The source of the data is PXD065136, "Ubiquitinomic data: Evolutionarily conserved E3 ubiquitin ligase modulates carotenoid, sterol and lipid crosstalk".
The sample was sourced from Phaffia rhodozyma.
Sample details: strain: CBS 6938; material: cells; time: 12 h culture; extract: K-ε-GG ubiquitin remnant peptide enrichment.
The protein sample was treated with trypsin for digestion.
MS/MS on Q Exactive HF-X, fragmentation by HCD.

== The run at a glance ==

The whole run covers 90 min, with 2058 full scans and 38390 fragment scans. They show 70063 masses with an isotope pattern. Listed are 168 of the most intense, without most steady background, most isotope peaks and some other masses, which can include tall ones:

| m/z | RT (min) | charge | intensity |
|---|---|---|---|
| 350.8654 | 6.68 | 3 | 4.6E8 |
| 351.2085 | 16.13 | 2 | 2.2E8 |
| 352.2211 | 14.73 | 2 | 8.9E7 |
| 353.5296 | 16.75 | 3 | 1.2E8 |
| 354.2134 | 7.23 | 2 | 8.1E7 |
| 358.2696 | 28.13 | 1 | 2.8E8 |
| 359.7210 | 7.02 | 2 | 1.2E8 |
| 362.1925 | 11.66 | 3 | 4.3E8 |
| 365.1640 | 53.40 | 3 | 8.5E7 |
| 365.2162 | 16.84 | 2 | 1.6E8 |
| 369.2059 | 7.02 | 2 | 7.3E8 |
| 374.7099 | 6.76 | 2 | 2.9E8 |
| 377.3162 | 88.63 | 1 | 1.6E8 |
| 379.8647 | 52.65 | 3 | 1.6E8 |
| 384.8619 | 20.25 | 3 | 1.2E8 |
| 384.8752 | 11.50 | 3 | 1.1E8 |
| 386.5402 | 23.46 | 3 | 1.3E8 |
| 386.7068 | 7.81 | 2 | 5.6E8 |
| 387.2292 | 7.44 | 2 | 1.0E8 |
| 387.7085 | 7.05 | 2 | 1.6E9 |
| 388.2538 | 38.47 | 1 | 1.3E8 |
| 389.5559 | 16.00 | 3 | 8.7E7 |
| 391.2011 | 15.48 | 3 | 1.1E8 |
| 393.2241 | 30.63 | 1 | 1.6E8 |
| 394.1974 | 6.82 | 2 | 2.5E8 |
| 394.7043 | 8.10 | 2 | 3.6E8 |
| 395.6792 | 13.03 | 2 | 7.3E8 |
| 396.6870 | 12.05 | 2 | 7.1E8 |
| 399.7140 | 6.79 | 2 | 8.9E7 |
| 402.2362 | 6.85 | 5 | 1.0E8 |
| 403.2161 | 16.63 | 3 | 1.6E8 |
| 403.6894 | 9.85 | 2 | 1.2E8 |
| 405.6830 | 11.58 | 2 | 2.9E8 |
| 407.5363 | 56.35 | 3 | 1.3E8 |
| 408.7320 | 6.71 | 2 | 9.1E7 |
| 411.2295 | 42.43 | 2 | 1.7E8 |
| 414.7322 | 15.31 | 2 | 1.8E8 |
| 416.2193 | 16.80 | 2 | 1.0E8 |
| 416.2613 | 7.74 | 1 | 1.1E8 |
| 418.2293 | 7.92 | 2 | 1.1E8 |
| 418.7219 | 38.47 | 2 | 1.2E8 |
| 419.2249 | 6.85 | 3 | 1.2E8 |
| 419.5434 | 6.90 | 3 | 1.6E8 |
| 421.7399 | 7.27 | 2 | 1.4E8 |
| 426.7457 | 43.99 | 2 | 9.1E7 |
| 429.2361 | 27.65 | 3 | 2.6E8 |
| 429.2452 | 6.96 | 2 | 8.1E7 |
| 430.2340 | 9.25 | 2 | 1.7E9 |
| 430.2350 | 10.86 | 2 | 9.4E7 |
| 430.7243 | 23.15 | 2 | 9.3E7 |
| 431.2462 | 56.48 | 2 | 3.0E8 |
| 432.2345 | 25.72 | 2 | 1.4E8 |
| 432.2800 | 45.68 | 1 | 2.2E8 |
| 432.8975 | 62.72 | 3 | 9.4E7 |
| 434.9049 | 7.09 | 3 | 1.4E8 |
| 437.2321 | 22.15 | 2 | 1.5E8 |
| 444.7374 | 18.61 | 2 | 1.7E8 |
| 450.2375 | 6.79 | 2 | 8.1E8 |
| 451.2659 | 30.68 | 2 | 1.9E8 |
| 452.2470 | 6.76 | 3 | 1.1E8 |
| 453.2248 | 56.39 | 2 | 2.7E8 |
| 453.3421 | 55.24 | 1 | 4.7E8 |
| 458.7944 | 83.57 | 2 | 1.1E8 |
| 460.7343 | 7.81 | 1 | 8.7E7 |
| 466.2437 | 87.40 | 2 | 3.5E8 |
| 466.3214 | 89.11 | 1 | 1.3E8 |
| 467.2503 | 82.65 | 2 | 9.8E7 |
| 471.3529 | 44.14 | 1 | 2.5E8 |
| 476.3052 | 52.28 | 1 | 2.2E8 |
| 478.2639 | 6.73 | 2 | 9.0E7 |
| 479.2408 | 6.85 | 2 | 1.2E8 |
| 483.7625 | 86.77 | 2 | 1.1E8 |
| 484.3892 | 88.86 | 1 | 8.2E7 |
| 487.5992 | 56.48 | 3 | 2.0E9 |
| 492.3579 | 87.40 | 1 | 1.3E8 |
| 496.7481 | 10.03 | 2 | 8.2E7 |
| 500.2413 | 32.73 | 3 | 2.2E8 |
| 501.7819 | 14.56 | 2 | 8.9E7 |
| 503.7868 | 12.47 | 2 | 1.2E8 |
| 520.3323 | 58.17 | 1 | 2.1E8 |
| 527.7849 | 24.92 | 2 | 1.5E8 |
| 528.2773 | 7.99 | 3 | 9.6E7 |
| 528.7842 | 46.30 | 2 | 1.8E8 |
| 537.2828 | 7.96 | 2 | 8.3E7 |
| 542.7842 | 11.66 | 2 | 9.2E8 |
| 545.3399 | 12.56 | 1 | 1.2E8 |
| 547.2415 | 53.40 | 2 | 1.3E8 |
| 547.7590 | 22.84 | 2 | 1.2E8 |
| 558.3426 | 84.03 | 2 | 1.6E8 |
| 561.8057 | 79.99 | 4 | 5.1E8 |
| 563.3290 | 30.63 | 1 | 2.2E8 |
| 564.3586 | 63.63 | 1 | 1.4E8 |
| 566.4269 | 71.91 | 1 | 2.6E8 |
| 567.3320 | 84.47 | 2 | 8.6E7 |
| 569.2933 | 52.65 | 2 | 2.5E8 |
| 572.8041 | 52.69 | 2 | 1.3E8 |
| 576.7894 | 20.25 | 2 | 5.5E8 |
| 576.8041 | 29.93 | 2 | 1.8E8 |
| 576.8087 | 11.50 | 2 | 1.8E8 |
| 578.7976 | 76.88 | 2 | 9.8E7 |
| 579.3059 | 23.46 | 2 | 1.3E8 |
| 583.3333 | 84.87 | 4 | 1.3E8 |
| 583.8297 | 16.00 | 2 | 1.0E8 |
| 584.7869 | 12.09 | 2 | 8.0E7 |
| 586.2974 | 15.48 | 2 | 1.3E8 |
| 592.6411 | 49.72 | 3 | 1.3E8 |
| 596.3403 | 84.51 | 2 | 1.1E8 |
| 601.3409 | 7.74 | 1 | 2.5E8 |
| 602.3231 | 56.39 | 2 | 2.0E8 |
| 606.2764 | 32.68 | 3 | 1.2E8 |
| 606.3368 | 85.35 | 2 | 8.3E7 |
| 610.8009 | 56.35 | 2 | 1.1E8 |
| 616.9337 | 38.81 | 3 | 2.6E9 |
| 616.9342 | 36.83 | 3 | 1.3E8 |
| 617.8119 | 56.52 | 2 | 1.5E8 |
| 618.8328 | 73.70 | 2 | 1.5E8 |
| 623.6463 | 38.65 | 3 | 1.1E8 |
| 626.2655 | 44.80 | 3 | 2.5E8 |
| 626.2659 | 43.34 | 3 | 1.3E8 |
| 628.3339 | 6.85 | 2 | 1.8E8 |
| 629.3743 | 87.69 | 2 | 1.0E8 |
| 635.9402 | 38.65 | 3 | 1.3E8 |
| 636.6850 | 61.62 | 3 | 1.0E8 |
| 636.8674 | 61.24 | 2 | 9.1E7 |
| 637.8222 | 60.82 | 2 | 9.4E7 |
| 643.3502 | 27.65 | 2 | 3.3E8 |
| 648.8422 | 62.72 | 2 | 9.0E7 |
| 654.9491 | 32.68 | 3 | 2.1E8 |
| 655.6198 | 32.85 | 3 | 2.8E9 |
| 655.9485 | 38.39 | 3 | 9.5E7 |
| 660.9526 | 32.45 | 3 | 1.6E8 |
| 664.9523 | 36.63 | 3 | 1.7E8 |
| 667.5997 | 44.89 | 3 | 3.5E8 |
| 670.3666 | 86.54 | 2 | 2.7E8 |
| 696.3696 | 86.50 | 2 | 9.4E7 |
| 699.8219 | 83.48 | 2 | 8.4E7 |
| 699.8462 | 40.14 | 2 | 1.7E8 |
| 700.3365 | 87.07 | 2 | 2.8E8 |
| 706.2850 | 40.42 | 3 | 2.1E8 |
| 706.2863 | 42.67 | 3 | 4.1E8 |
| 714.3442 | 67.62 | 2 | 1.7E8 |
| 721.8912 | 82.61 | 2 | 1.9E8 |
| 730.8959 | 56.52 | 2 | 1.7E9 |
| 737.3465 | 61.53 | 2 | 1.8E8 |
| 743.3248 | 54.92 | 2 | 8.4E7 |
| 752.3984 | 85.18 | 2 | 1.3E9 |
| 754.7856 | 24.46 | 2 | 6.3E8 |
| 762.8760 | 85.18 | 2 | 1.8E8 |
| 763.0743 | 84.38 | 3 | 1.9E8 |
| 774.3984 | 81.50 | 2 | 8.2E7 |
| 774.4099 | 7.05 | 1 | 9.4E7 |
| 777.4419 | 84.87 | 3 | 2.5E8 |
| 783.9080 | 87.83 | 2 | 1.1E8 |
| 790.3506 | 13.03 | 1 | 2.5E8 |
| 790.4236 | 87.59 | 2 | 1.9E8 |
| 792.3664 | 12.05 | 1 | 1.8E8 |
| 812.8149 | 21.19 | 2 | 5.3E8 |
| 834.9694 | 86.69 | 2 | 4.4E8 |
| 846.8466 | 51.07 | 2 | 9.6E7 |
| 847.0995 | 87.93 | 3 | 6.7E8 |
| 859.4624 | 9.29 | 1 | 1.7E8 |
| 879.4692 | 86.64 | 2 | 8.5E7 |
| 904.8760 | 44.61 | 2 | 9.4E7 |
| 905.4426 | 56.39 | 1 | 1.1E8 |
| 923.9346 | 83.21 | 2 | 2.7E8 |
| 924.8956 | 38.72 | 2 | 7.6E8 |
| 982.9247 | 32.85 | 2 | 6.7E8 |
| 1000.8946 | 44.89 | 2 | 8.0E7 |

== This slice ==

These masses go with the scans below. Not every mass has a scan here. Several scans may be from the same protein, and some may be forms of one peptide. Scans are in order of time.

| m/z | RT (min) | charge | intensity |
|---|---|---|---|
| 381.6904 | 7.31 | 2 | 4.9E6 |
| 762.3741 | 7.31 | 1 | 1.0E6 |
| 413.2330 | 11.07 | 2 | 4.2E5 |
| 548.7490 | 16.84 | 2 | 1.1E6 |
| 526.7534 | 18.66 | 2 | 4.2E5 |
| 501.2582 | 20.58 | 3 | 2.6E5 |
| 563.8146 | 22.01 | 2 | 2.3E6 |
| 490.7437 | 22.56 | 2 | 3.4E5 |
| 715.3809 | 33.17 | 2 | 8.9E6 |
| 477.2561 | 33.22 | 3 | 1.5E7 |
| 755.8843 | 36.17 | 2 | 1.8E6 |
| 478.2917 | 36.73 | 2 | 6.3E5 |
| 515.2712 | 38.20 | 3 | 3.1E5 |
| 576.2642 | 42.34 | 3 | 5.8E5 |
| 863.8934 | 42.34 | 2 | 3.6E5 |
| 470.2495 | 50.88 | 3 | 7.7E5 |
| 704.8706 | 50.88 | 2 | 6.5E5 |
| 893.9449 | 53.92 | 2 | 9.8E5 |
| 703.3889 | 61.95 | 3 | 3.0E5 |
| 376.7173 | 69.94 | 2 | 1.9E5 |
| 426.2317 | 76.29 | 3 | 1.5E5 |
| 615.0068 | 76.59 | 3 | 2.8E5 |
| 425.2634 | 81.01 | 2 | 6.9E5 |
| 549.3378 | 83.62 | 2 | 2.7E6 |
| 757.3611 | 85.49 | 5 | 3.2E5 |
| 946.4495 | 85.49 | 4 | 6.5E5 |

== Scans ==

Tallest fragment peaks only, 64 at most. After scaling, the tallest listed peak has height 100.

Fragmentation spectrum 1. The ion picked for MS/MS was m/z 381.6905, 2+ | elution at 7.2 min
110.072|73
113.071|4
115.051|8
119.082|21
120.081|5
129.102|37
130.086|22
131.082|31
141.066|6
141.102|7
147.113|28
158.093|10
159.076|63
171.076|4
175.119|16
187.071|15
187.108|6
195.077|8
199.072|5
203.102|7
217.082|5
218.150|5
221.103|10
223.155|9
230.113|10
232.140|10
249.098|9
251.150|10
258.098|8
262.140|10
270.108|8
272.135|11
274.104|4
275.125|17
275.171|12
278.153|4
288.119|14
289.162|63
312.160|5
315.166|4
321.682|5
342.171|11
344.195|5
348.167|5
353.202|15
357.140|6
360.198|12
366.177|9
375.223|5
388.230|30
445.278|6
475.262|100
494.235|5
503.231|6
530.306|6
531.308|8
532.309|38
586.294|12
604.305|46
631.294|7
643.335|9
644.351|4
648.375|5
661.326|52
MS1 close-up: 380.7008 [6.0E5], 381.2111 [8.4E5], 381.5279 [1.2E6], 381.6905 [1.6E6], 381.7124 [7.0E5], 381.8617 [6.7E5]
Match: TGESVGGR
Probability correct: 99%
Identified fragments: 115.051 = int GG, 131.082 = a2, 141.066 = b2-H2O, 158.093 = y1-NH3, 159.076 = b2, 175.119 = y1, 187.071 = int GE, 187.108 = int SV, 199.072 = int ES-H2O, 217.082 = int ES, 232.140 = y2, 270.108 = b3-H2O, 272.135 = y3-NH3, 274.104 = int GES, 288.119 = b3, 289.162 = y3, 357.140 = b4-H2O, 388.230 = y4, 475.262 = y5, 586.294 = y6-H2O, 604.305 = y6, 661.326 = y7

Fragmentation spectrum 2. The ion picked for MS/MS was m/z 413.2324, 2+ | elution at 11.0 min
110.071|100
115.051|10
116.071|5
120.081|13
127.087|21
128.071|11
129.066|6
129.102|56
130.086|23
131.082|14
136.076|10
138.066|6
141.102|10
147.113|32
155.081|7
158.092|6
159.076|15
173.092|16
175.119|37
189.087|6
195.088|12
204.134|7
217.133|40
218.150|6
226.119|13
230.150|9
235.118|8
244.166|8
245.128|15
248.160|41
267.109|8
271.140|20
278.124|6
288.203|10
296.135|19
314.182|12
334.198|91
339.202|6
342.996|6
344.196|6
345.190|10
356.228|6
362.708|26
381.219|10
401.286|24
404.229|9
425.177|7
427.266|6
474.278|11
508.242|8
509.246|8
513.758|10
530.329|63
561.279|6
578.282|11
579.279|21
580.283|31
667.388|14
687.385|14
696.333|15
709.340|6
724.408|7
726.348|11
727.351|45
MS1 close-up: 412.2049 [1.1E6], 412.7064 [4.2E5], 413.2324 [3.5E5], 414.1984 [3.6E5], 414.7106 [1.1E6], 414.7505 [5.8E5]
Match: TGHEIIR
Probability correct: 99%
Identified fragments: 110.071 = imm. H, 131.082 = a2, 158.092 = y1-NH3, 159.076 = b2, 175.119 = y1, 278.124 = b3-H2O, 288.203 = y2, 296.135 = b3, 334.198 = y5^2, 362.708 = y6^2, 401.286 = y3, 404.229 = parent-H2O^2, 425.177 = b4, 530.329 = y4, 667.388 = y5, 724.408 = y6

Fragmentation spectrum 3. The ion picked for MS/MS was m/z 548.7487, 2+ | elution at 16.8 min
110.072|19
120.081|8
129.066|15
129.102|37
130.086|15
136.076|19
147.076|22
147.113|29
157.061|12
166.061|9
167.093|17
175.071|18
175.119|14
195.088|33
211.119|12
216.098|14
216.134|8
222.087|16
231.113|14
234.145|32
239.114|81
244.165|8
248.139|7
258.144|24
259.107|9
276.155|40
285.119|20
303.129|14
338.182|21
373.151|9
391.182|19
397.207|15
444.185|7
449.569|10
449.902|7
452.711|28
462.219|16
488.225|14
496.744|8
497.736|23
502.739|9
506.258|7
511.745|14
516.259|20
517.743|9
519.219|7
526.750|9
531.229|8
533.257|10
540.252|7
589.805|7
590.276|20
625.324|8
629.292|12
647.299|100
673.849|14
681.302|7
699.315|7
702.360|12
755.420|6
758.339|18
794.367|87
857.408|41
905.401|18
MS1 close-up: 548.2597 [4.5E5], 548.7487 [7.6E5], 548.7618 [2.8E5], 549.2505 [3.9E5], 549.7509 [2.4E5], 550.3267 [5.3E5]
Match: SSQFGGAADEK
Probability correct: 99%
Identified fragments: 120.081 = imm. F, 129.066 = int GA, 129.102 = y1-H2O, 130.086 = y1-NH3, 147.076 = a2, 147.113 = y1, 157.061 = b2-H2O, 175.071 = b2, 216.098 = int SQ, 258.144 = y2-H2O, 276.155 = y2, 285.119 = b3-H2O, 303.129 = b3, 391.182 = y3, 452.711 = y9-H2O^2, 462.219 = y4, 533.257 = y5, 590.276 = y6, 629.292 = y7-H2O, 647.299 = y7, 794.367 = y8, 905.401 = y9-NH3
Probable co-eluting peptide: THVETMYSK, charge 2, m/z 548.26; its peaks: 234.145 = y2, 239.114 = b2, 338.182 = b3, 397.207 = y3, 699.315 = b6, 758.339 = y6, 857.408 = y7

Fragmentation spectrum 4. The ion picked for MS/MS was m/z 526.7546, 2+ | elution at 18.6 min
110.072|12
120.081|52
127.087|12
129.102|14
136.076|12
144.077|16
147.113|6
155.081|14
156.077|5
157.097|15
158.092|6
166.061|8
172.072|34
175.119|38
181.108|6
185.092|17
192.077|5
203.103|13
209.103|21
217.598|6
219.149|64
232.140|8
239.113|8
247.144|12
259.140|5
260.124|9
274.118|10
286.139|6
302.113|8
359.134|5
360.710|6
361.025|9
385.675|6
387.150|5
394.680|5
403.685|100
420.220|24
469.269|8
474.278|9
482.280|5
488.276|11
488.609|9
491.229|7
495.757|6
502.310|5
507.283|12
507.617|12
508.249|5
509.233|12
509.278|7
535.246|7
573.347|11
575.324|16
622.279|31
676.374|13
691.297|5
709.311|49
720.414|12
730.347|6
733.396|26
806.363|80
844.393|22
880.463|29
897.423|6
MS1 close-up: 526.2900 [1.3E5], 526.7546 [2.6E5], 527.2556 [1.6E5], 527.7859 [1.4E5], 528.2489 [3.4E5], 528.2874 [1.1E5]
Match: FVPSSDTGSR
Probability correct: 98%
Identified fragments: 120.081 = imm. F, 157.097 = int PS-CO, 158.092 = y1-NH3, 175.119 = y1, 185.092 = int PS, 219.149 = a2, 247.144 = b2, 387.150 = int PSSD, 394.680 = y8-H2O^2, 403.685 = y8^2, 420.220 = y4, 535.246 = y5, 622.279 = y6, 691.297 = y7-H2O, 709.311 = y7, 806.363 = y8

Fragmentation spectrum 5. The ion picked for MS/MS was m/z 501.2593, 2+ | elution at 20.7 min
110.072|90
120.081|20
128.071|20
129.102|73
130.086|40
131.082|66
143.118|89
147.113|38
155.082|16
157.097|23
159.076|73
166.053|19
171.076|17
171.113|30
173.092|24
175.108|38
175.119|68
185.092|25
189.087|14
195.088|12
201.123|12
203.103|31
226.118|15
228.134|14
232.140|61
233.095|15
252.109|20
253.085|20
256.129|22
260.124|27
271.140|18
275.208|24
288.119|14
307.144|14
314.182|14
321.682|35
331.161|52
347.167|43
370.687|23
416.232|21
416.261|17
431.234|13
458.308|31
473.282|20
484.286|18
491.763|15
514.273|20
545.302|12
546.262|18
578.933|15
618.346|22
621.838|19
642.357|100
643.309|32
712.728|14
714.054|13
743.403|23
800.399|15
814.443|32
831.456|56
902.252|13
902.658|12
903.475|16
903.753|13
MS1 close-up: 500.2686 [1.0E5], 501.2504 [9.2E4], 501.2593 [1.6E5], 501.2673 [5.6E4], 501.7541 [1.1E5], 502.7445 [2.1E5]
Match: no peptide assigned

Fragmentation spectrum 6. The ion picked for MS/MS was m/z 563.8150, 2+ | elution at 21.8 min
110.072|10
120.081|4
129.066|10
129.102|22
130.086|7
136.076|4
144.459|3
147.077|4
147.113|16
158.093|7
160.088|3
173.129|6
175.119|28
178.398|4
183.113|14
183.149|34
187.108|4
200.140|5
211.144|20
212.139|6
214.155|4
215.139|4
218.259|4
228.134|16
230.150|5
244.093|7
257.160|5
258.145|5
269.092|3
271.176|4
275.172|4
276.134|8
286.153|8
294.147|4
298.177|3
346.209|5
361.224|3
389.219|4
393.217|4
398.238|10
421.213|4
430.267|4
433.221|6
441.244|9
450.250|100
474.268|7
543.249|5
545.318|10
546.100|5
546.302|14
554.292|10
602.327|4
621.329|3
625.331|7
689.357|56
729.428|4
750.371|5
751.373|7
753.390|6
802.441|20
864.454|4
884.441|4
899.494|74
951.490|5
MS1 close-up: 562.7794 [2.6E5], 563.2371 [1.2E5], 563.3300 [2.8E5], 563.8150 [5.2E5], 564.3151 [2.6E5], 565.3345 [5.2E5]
Match: GAVPLSQQAQK
Probability correct: 99%
Identified fragments: 129.066 = b2, 129.102 = y1-H2O, 130.086 = y1-NH3, 147.113 = y1, 183.149 = int PL-CO, 200.140 = a3, 211.144 = int PL, 228.134 = b3, 257.160 = y2-H2O, 258.145 = y2-NH3, 275.172 = y2, 298.177 = int PLS, 346.209 = y3, 441.244 = y8-H2O^2, 450.250 = y8^2, 474.268 = y4, 554.292 = int PLSQQ, 602.327 = y5, 625.331 = int PLSQQA, 689.357 = y6, 802.441 = y7, 899.494 = y8

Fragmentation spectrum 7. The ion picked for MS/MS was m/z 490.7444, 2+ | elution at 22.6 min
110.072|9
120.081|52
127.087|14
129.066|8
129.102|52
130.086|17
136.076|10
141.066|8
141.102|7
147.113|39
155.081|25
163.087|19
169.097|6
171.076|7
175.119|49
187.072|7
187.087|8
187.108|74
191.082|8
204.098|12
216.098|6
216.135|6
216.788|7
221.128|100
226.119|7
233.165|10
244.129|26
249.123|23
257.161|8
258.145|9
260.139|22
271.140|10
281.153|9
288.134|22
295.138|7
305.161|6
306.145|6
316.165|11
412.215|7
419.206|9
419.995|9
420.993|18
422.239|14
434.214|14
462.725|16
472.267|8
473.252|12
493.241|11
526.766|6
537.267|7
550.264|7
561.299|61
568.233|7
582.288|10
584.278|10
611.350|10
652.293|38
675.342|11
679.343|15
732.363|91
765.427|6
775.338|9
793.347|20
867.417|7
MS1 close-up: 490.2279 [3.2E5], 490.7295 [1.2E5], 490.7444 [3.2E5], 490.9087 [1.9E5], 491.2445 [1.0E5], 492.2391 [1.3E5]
Match: TFGNPTSTR
Probability correct: 98%
Identified fragments: 120.081 = imm. F, 175.119 = y1, 221.128 = a2, 249.123 = b2, 281.153 = y5^2, 288.134 = b3-H2O, 306.145 = b3, 561.299 = y5, 675.342 = y6, 732.363 = y7

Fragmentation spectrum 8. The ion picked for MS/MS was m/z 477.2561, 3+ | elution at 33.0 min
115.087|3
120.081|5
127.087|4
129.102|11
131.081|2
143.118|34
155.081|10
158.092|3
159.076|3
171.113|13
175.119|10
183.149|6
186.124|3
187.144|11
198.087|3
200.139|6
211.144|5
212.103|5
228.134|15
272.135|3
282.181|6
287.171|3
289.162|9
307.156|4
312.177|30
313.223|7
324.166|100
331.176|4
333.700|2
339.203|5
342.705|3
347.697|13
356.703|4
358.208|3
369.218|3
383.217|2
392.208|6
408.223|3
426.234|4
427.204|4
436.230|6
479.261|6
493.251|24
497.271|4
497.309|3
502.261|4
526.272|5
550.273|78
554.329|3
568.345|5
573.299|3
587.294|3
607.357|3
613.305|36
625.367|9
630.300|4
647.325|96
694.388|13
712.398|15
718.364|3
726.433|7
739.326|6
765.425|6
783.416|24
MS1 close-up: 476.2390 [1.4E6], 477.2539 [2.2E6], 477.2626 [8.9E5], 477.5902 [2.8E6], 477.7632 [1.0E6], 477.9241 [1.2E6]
Match: TGKPLAGSAPGGFGGR
Probability correct: 99%
Identified fragments: 120.081 = imm. F, 127.087 = int PG-CO, 131.081 = a2, 155.081 = int PG, 158.092 = y1-NH3, 159.076 = b2, 175.119 = y1, 183.149 = int PL-CO, 186.124 = int GK, 211.144 = int PL, 212.103 = int PGG, 272.135 = y3-NH3, 282.181 = int PLA, 287.171 = b3, 289.162 = y3, 324.166 = y7^2, 339.203 = int PLAG, 347.697 = b8-H2O^2, 356.703 = b8^2, 383.217 = b9-H2O^2, 426.234 = int PLAGS, 436.230 = y4, 493.251 = y5, 497.271 = int PLAGSA, 497.309 = b5, 550.273 = y6, 568.345 = b6, 607.357 = b7-H2O, 625.367 = b7, 630.300 = y7-NH3, 647.325 = y7, 694.388 = b8-H2O, 712.398 = b8, 718.364 = y8, 765.425 = b9-H2O

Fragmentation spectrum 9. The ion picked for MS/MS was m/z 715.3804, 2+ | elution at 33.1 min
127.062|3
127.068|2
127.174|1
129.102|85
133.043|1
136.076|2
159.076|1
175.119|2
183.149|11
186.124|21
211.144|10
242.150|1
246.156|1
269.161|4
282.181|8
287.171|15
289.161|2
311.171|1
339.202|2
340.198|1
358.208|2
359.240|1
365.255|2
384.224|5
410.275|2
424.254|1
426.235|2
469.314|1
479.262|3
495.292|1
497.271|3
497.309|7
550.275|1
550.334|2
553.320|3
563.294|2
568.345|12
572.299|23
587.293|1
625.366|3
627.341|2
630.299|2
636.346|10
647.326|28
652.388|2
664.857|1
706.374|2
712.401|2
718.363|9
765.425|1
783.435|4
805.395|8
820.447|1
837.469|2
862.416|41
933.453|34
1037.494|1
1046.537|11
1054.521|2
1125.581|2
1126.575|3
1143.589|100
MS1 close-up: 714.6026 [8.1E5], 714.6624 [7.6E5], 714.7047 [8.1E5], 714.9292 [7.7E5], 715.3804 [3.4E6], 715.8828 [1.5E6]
Same neutral mass as scan 8, at another charge and at about the same time. Shared peaks include scan 8's b6, b7, b8, y1, y3, y6, y7 and y8.
Match: TGKPLAGSAPGGFGGR
Probability correct: 99%
Identified fragments: 159.076 = b2, 175.119 = y1, 183.149 = int PL-CO, 186.124 = int GK, 211.144 = int PL, 242.150 = int LAG, 269.161 = b3-H2O, 282.181 = int PLA, 287.171 = b3, 289.161 = y3, 339.202 = int PLAG, 384.224 = b4, 410.275 = int KPLA, 426.235 = int PLAGS, 469.314 = a5, 497.271 = int PLAGSA, 497.309 = b5, 550.275 = y6, 550.334 = b6-H2O, 563.294 = y13-H2O^2, 568.345 = b6, 572.299 = y13^2, 625.366 = b7, 627.341 = y14-H2O^2, 630.299 = y7-NH3, 636.346 = y14^2, 647.326 = y7, 664.857 = y15^2, 706.374 = parent-H2O^2, 712.401 = b8, 718.363 = y8, 765.425 = b9-H2O, 783.435 = b9, 805.395 = y9, 862.416 = y10, 933.453 = y11, 1046.537 = y12, 1125.581 = y13-H2O, 1126.575 = y13-H2O 13C, 1143.589 = y13

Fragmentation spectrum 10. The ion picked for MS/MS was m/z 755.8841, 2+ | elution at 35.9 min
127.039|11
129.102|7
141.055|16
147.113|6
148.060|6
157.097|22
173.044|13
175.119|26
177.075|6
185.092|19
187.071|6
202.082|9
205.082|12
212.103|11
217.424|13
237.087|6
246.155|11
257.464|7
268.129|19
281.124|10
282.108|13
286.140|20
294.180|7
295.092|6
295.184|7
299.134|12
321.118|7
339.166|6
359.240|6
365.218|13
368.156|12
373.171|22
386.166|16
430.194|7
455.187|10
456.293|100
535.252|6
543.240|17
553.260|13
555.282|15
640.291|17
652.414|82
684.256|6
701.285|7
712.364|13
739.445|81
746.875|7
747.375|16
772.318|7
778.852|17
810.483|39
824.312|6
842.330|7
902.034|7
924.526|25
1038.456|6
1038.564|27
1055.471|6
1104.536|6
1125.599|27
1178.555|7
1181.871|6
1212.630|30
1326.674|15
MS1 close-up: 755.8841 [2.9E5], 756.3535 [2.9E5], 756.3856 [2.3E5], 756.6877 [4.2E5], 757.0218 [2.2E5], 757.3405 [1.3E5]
Match: SPNSSNNASPVPLAR
Probability correct: 99%
Identified fragments: 157.097 = a2, 175.119 = y1, 185.092 = b2, 202.082 = int NS, 212.103 = int PN, 246.155 = y2, 281.124 = b3-H2O, 282.108 = b3-NH3, 294.180 = int PVP, 299.134 = b3, 359.240 = y3, 368.156 = b4-H2O, 386.166 = b4, 455.187 = b5-H2O, 456.293 = y4, 652.414 = y6, 684.256 = b7-NH3, 701.285 = b7, 712.364 = y14^2, 739.445 = y7, 746.875 = parent-H2O^2, 747.375 = parent-NH3^2, 772.318 = b8, 810.483 = y8, 842.330 = b9-NH3, 924.526 = y9, 1038.456 = b11-NH3, 1038.564 = y10, 1055.471 = b11, 1125.599 = y11, 1212.630 = y12, 1326.674 = y13

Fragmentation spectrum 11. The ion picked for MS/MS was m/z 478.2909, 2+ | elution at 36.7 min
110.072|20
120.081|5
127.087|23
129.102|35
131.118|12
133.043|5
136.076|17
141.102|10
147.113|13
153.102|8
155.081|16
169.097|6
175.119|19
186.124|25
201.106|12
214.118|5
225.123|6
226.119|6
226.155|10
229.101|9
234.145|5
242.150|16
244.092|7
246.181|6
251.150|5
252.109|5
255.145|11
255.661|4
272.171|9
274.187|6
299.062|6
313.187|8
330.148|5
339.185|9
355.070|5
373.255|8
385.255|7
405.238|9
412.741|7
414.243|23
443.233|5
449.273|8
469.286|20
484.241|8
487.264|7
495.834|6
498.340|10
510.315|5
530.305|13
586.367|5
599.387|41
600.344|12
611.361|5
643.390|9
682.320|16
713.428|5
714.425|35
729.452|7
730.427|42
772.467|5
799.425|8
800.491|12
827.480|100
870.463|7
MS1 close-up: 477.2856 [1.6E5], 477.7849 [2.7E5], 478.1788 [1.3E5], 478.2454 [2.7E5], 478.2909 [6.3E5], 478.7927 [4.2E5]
Match: KPMTLLPR
Probability correct: 99%
Identified fragments: 175.119 = y1, 226.155 = b2, 255.145 = y2-NH3, 272.171 = y2, 330.148 = int PMT, 339.185 = b3-H2O, 385.255 = y3, 405.238 = y7-H2O^2, 414.243 = y7^2, 443.233 = int PMTL, 469.286 = parent-H2O^2, 498.340 = y4, 599.387 = y5, 730.427 = y6, 827.480 = y7
Probable co-eluting peptide: GDALLNTPR, charge 2, m/z 478.76; its peaks: 244.092 = b3, 487.264 = y4, 600.344 = y5, 713.428 = y6

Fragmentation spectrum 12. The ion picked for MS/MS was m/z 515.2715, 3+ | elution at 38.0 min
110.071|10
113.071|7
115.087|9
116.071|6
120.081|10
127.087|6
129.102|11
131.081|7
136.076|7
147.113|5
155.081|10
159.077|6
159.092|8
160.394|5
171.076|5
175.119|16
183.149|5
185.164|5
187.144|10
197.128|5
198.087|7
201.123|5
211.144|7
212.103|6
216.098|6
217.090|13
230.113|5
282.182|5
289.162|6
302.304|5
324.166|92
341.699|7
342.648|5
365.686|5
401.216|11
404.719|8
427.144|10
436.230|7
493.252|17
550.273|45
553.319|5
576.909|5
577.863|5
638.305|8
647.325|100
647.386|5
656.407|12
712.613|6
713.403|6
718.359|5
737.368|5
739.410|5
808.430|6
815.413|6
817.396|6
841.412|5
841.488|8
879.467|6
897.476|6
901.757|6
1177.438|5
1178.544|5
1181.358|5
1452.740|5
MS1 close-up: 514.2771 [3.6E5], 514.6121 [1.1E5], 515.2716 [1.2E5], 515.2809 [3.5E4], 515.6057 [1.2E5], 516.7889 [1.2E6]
Against scan 8, the neutral mass is about 114.05 Da heavier. Recurring here: scan 8's y1, y3, y4, y5, y6, y7, y7^2 and y8. Shifted by that mass: scan 8's b3 to 401.216, b7 to 739.410.
Match: TGK[GG]PLAGSAPGGFGGR
Probability correct: 99%
Identified fragments: 120.081 = imm. F, 127.087 = int PG-CO, 131.081 = a2, 155.081 = int PG, 159.077 = b2, 175.119 = y1, 183.149 = int PL-CO, 198.087 = int AGS-H2O, 211.144 = int PL, 212.103 = int PGG, 216.098 = int AGS, 282.182 = int PLA, 289.162 = y3, 324.166 = y7^2, 341.699 = b6^2, 401.216 = b3, 404.719 = b8-H2O^2, 436.230 = y4, 493.252 = y5, 550.273 = y6, 647.325 = y7, 718.359 = y8, 739.410 = b7, 808.430 = b8-H2O, 879.467 = b9-H2O, 897.476 = b9

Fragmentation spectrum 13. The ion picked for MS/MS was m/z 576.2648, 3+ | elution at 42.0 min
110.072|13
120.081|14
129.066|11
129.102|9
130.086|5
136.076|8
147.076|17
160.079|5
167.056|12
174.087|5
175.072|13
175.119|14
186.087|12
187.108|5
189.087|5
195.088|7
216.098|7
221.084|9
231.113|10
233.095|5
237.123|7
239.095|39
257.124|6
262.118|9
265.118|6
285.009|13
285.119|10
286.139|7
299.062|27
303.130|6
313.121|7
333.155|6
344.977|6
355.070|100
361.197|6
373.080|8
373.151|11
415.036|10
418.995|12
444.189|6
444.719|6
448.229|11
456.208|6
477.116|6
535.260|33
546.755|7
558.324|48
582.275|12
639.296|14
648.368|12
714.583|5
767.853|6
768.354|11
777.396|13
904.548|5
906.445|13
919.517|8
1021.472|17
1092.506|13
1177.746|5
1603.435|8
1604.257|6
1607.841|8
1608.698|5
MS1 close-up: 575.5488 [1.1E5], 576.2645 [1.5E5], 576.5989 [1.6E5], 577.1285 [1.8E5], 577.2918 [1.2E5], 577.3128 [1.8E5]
Compared with scan 3, this peptide measures about 630.29 Da heavier. The peaks in common include scan 3's b2 and b3. Moved by the same mass: that scan's y1 to 777.396 (y5 here), y2 to 906.445 (y6 here), y3 to 1021.472 (y7 here), y4 to 1092.506 (y8 here).
Match: SSQFGGAADEK[GG]SSWR
Probability correct: 99%
Identified fragments: 120.081 = imm. F, 147.076 = a2, 175.072 = b2, 175.119 = y1, 186.087 = int GGA, 257.124 = int GGAA, 262.118 = int FGG, 285.119 = b3-H2O, 303.130 = b3, 333.155 = int QFG, 361.197 = y2, 444.719 = y6-H2O^2, 448.229 = y3, 535.260 = y4, 546.755 = y8^2, 582.275 = y9^2, 639.296 = y11^2, 767.853 = y13-H2O^2, 768.354 = y13-NH3^2, 777.396 = y5, 906.445 = y6, 1021.472 = y7, 1092.506 = y8

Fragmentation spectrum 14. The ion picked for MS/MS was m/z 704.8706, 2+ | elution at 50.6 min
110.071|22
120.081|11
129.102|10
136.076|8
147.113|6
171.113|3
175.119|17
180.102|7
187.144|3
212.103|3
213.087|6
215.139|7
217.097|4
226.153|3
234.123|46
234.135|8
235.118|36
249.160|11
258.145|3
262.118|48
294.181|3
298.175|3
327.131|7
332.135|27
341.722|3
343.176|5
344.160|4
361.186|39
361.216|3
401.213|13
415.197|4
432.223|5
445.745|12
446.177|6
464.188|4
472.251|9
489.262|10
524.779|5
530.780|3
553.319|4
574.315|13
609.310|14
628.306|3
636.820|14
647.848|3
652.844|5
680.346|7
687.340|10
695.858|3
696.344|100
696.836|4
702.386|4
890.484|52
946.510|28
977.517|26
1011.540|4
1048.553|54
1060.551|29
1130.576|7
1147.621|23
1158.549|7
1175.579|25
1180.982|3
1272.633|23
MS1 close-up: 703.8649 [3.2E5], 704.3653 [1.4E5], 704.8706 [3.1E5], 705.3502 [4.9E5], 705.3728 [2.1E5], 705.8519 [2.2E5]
Match: NFVASPLAHAPER
Probability correct: 99%
Identified fragments: 110.071 = imm. H, 120.081 = imm. F, 171.113 = int VA, 175.119 = y1, 234.123 = a2, 258.145 = int VAS, 262.118 = b2, 298.175 = int SPL, 343.176 = b3-H2O, 344.160 = b3-NH3, 361.186 = b3, 401.213 = y3, 415.197 = b4-NH3, 432.223 = b4, 445.745 = y8^2, 472.251 = y4, 489.262 = y9^2, 524.779 = y10^2, 574.315 = y11^2, 609.310 = y5, 647.848 = y12^2, 680.346 = y6, 695.858 = parent-H2O^2, 890.484 = y8, 977.517 = y9, 1048.553 = y10, 1147.621 = y11
Probable co-eluting peptide: HPDNPFNQVSVR, charge 2, m/z 705.35; its peaks: 235.118 = b2, 361.216 = y3, 464.188 = b4, 702.386 = y6, 946.510 = y8, 1060.551 = y9, 1175.579 = y10, 1272.633 = y11

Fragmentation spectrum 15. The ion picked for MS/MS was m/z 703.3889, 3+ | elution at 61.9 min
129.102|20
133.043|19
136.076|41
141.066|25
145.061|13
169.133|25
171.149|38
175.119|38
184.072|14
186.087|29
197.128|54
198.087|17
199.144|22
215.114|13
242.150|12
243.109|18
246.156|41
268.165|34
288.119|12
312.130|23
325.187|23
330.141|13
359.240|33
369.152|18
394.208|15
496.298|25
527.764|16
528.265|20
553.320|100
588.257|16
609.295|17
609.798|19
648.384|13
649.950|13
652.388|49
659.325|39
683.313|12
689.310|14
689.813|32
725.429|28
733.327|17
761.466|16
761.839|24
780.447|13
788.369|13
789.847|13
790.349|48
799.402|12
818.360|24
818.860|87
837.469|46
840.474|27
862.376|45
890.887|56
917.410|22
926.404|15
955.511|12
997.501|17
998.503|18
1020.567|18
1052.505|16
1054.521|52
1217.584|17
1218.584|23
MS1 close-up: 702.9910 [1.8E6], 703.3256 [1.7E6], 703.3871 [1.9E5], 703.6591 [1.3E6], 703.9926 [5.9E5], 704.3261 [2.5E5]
Match: VVLAKPIEVK[GG]EEPSNWR
Probability correct: 90%
Identified fragments: 171.149 = a2, 175.119 = y1, 199.144 = b2, 652.388 = b11-NH3^2, 659.325 = y5, 788.369 = y6, 799.402 = y12^2, 917.410 = y7, 955.511 = y15^2

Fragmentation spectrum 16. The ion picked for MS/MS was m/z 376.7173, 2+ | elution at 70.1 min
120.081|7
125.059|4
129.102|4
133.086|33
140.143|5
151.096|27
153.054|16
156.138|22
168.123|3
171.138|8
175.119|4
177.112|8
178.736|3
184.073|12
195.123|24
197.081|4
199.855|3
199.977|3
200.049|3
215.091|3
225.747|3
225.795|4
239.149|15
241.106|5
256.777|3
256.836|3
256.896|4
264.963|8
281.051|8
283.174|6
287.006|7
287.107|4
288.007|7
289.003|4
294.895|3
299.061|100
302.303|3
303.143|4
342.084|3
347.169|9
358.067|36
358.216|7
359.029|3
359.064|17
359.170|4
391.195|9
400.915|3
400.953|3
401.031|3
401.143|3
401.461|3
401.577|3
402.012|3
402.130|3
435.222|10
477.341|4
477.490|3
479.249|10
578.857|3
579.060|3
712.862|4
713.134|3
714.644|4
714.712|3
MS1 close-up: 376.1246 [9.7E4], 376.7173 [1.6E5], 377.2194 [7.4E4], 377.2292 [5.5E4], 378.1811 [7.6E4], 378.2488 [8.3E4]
Match: unknown

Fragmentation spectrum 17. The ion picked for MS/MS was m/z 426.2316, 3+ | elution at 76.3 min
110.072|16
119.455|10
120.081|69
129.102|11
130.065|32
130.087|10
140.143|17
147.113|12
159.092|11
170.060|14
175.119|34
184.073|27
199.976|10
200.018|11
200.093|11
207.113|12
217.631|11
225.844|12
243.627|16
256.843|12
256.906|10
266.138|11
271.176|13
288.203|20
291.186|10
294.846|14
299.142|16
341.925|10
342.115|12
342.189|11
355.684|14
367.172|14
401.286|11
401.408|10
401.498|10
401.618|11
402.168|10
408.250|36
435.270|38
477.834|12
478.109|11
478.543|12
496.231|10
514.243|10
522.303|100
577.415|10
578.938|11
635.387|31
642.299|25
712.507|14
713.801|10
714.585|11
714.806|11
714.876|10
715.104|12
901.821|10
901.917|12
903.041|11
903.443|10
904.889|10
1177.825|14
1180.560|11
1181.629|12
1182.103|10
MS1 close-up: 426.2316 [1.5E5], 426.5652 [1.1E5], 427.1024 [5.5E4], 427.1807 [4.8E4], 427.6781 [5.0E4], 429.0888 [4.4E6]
Match: AGHTFQLSFIR
Probability correct: 99%
Identified fragments: 110.072 = imm. H, 120.081 = imm. F, 175.119 = y1, 271.176 = y2-NH3, 288.203 = y2, 367.172 = b4, 435.270 = y3, 496.231 = b5-H2O, 514.243 = b5, 522.303 = y4, 635.387 = y5, 642.299 = b6

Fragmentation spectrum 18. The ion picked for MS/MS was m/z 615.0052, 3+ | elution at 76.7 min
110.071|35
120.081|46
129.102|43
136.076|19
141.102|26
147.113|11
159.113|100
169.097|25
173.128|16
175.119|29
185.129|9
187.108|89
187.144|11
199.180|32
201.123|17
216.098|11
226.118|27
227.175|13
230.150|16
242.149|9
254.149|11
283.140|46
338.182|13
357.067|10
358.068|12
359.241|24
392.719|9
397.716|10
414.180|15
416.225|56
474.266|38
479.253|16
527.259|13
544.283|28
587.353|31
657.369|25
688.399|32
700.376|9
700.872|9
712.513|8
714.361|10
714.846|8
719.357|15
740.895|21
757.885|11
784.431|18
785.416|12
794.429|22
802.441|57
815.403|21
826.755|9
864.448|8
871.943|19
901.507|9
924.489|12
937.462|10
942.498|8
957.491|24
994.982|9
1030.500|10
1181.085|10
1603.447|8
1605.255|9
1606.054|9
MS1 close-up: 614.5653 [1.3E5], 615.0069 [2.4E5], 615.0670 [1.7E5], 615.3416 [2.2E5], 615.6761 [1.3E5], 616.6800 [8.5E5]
Match: TKPQPGVFSVNTIDIAR
Probability correct: 99%
Identified fragments: 120.081 = imm. F, 175.119 = y1, 230.150 = b2, 254.149 = int PGV, 283.140 = int QPG, 359.241 = y3, 392.719 = y7-H2O^2, 474.266 = y4, 587.353 = y5, 688.399 = y6, 784.431 = y7-H2O, 785.416 = y7-NH3, 802.441 = y7, 901.507 = y8, 924.489 = b9-H2O, 942.498 = b9

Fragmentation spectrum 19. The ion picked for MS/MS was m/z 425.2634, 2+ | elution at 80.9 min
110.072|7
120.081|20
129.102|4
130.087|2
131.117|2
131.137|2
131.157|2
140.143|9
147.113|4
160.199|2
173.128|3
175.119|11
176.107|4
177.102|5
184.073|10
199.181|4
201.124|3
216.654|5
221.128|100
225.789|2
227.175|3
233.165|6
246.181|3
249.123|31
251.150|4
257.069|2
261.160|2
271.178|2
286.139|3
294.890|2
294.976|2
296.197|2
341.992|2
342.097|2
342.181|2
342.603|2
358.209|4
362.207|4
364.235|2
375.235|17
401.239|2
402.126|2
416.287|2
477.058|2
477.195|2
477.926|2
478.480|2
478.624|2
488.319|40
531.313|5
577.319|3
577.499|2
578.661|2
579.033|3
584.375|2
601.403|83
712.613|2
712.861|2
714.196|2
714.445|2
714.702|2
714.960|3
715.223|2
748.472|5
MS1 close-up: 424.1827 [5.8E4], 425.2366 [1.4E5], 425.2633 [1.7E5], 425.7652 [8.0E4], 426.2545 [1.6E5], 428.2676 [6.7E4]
Match: TFLLSIR
Probability correct: 80%
Alternative assignments: TFLISIR 15%
Identified fragments (first sequence): 120.081 = imm. F, 173.128 = int LS-CO, 175.119 = y1, 199.181 = int LL-CO, 201.124 = int LS, 221.128 = a2, 227.175 = int LL, 233.165 = int FL-CO, 249.123 = b2, 261.160 = int FL, 271.178 = y2-NH3, 358.209 = y3-NH3, 362.207 = b3, 375.235 = y3, 488.319 = y4, 584.375 = y5-NH3, 601.403 = y5, 748.472 = y6

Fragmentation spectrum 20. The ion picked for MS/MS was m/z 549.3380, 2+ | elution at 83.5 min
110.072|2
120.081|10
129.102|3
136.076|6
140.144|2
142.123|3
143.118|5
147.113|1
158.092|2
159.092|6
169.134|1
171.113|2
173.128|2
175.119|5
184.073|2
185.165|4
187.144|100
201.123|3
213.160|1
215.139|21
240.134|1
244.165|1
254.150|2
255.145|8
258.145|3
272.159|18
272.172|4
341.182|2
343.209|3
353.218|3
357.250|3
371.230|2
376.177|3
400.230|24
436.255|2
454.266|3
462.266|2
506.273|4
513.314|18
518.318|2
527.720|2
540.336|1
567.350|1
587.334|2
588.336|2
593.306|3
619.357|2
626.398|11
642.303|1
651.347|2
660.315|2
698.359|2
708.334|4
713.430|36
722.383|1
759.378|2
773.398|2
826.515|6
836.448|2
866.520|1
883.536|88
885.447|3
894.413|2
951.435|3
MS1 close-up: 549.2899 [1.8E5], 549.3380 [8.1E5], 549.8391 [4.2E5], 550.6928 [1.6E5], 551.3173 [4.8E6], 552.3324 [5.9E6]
Match: TIGLSLLGAPR
Probability correct: 99%
Identified fragments: 143.118 = int IG-CO, 158.092 = y1-NH3, 171.113 = int IG, 173.128 = int LS-CO, 175.119 = y1, 187.144 = a2, 201.123 = int LS, 215.139 = b2, 240.134 = int GLS-H2O, 244.165 = a3, 254.150 = b3-H2O, 255.145 = y2-NH3, 258.145 = int GLS, 272.159 = b3, 272.172 = y2, 343.209 = y3, 371.230 = int IGLS, 400.230 = y4, 454.266 = b5-H2O, 513.314 = y5, 540.336 = parent-H2O^2, 567.350 = b6-H2O, 626.398 = y6, 713.430 = y7, 883.536 = y9

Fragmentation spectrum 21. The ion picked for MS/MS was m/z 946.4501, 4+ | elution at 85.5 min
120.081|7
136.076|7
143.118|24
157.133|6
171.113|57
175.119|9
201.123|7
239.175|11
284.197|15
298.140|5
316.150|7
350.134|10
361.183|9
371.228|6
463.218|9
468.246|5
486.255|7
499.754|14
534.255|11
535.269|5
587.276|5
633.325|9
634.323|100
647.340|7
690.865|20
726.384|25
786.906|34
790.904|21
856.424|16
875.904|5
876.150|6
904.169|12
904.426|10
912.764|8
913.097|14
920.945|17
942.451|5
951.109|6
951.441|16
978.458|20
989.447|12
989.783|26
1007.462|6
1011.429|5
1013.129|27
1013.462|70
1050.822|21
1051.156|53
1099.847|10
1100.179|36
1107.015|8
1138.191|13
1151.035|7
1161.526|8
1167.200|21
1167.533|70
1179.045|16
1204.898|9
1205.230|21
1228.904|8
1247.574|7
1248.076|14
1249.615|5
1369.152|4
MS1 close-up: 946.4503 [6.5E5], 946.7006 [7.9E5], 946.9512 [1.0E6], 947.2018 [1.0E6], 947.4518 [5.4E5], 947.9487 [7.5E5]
Match: VALSDFLADDK[GG]HGSWADEMEALPTAPASRPEGER
Probability correct: 99%
Identified fragments: 120.081 = imm. F, 143.118 = a2, 171.113 = b2, 175.119 = y1, 201.123 = int LS, 284.197 = b3, 298.140 = int LSD-H2O, 316.150 = int LSD, 350.134 = int SDF, 361.183 = y3, 371.228 = b4, 463.218 = int LSDF, 468.246 = b5-H2O, 486.255 = b5, 499.754 = y9^2, 535.269 = y10^2, 587.276 = y5, 633.325 = b6, 634.323 = y12^2, 690.865 = y13^2, 726.384 = y14^2, 790.904 = y15^2, 856.424 = y16^2, 912.764 = y24^3, 913.097 = y24^3 13C, 920.945 = y17^2, 951.109 = y25^3, 951.441 = y25^3 13C, 978.458 = y18^2, 989.447 = y26^3, 989.783 = y26^3 13C, 1013.129 = y27^3, 1013.462 = y27^3 13C, 1050.822 = y28^3, 1051.156 = y28^3 13C, 1099.847 = y29^3, 1100.179 = y29^3 13C, 1107.015 = y20^2, 1138.191 = y30^3, 1167.200 = y31^3, 1167.533 = y31^3 13C, 1179.045 = y22^2, 1204.898 = y32^3, 1205.230 = y32^3 13C, 1247.574 = y23^2, 1248.076 = y23^2 13C

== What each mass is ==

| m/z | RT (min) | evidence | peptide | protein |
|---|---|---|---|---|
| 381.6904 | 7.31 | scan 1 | TGESVGGR | FOG: RRM domain (A0A0F7STR0) |
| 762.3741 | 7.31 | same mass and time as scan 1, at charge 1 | TGESVGGR | FOG: RRM domain (A0A0F7STR0) |
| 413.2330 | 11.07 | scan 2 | TGHEIIR | Pattern-formation protein/guanine nucleotide exchange factor (A0A0F7SIQ7) |
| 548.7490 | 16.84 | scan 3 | SSQFGGAADEK | FOG: RRM domain (A0A0F7STR0) |
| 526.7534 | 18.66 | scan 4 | FVPSSDTGSR | FOG: RRM domain (A0A0F7STR0) |
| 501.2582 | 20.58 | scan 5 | no label | - |
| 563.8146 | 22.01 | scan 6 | GAVPLSQQAQK | FOG: RRM domain (A0A0F7STR0) |
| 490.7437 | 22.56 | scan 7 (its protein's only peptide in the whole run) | TFGNPTSTR | non-specific serine/threonine protein kinase (A0A0F7SNU2) (rests on one peptide) |
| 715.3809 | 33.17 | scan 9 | TGKPLAGSAPGGFGGR | FOG: RRM domain (A0A0F7STR0) |
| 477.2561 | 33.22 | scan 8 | TGKPLAGSAPGGFGGR | FOG: RRM domain (A0A0F7STR0) |
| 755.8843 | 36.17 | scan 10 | SPNSSNNASPVPLAR | FOG: RRM domain (A0A0F7STR0) |
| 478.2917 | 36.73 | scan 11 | KPMTLLPR | FOG: RRM domain (A0A0F7STR0) |
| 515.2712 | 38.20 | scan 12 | TGK[GG]PLAGSAPGGFGGR | FOG: RRM domain (A0A0F7STR0) |
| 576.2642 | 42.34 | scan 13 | SSQFGGAADEK[GG]SSWR | FOG: RRM domain (A0A0F7STR0) |
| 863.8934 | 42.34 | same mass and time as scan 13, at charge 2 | SSQFGGAADEK[GG]SSWR | FOG: RRM domain (A0A0F7STR0) |
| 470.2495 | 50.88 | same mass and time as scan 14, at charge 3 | NFVASPLAHAPER | FOG: RRM domain (A0A0F7STR0) |
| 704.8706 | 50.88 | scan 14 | NFVASPLAHAPER | FOG: RRM domain (A0A0F7STR0) |
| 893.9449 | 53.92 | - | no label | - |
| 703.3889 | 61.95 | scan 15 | VVLAKPIEVK[GG]EEPSNWR | FOG: RRM domain (A0A0F7STR0) |
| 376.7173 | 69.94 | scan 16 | no label | - |
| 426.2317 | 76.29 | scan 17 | AGHTFQLSFIR | Pattern-formation protein/guanine nucleotide exchange factor (A0A0F7SIQ7) |
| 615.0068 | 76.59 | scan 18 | TKPQPGVFSVNTIDIAR | NADH:ubiquinone oxidoreductase intermediate-associated protein 30 (A0A0F7SUK3) |
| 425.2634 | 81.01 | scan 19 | TFLLSIR (I or L uncertain) | Pattern-formation protein/guanine nucleotide exchange factor (A0A0F7SIQ7) |
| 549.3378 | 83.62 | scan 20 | TIGLSLLGAPR | NADH:ubiquinone oxidoreductase intermediate-associated protein 30 (A0A0F7SUK3) |
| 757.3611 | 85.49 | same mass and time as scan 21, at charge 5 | VALSDFLADDK[GG]HGSWADEMEALPTAPASRPEGER | FOG: RRM domain (A0A0F7STR0) |
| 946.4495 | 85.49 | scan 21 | VALSDFLADDK[GG]HGSWADEMEALPTAPASRPEGER | FOG: RRM domain (A0A0F7STR0) |

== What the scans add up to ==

- Scans 1, 3, 4, 6, 8, 9, 10, 11, 12, 13, 14, 15 and 21: 11 peptides of FOG: RRM domain (A0A0F7STR0, Phaffia rhodozyma). These scans cover residues 11-44, 141-148, 164-178, 217-226, 249-264, 293-305, 336-358, 425-441 and 447-457 of its 494 residues.
- Scans 2, 17 and 19: 3 peptides of Pattern-formation protein/guanine nucleotide exchange factor (A0A0F7SIQ7, Phaffia rhodozyma). These scans cover residues 1435-1441, 1655-1665 and 1810-1816 of its 1866 residues.
- Scans 18 and 20: 2 peptides of NADH:ubiquinone oxidoreductase intermediate-associated protein 30 (A0A0F7SUK3, Phaffia rhodozyma). These scans cover residues 120-136 and 219-229 of its 384 residues.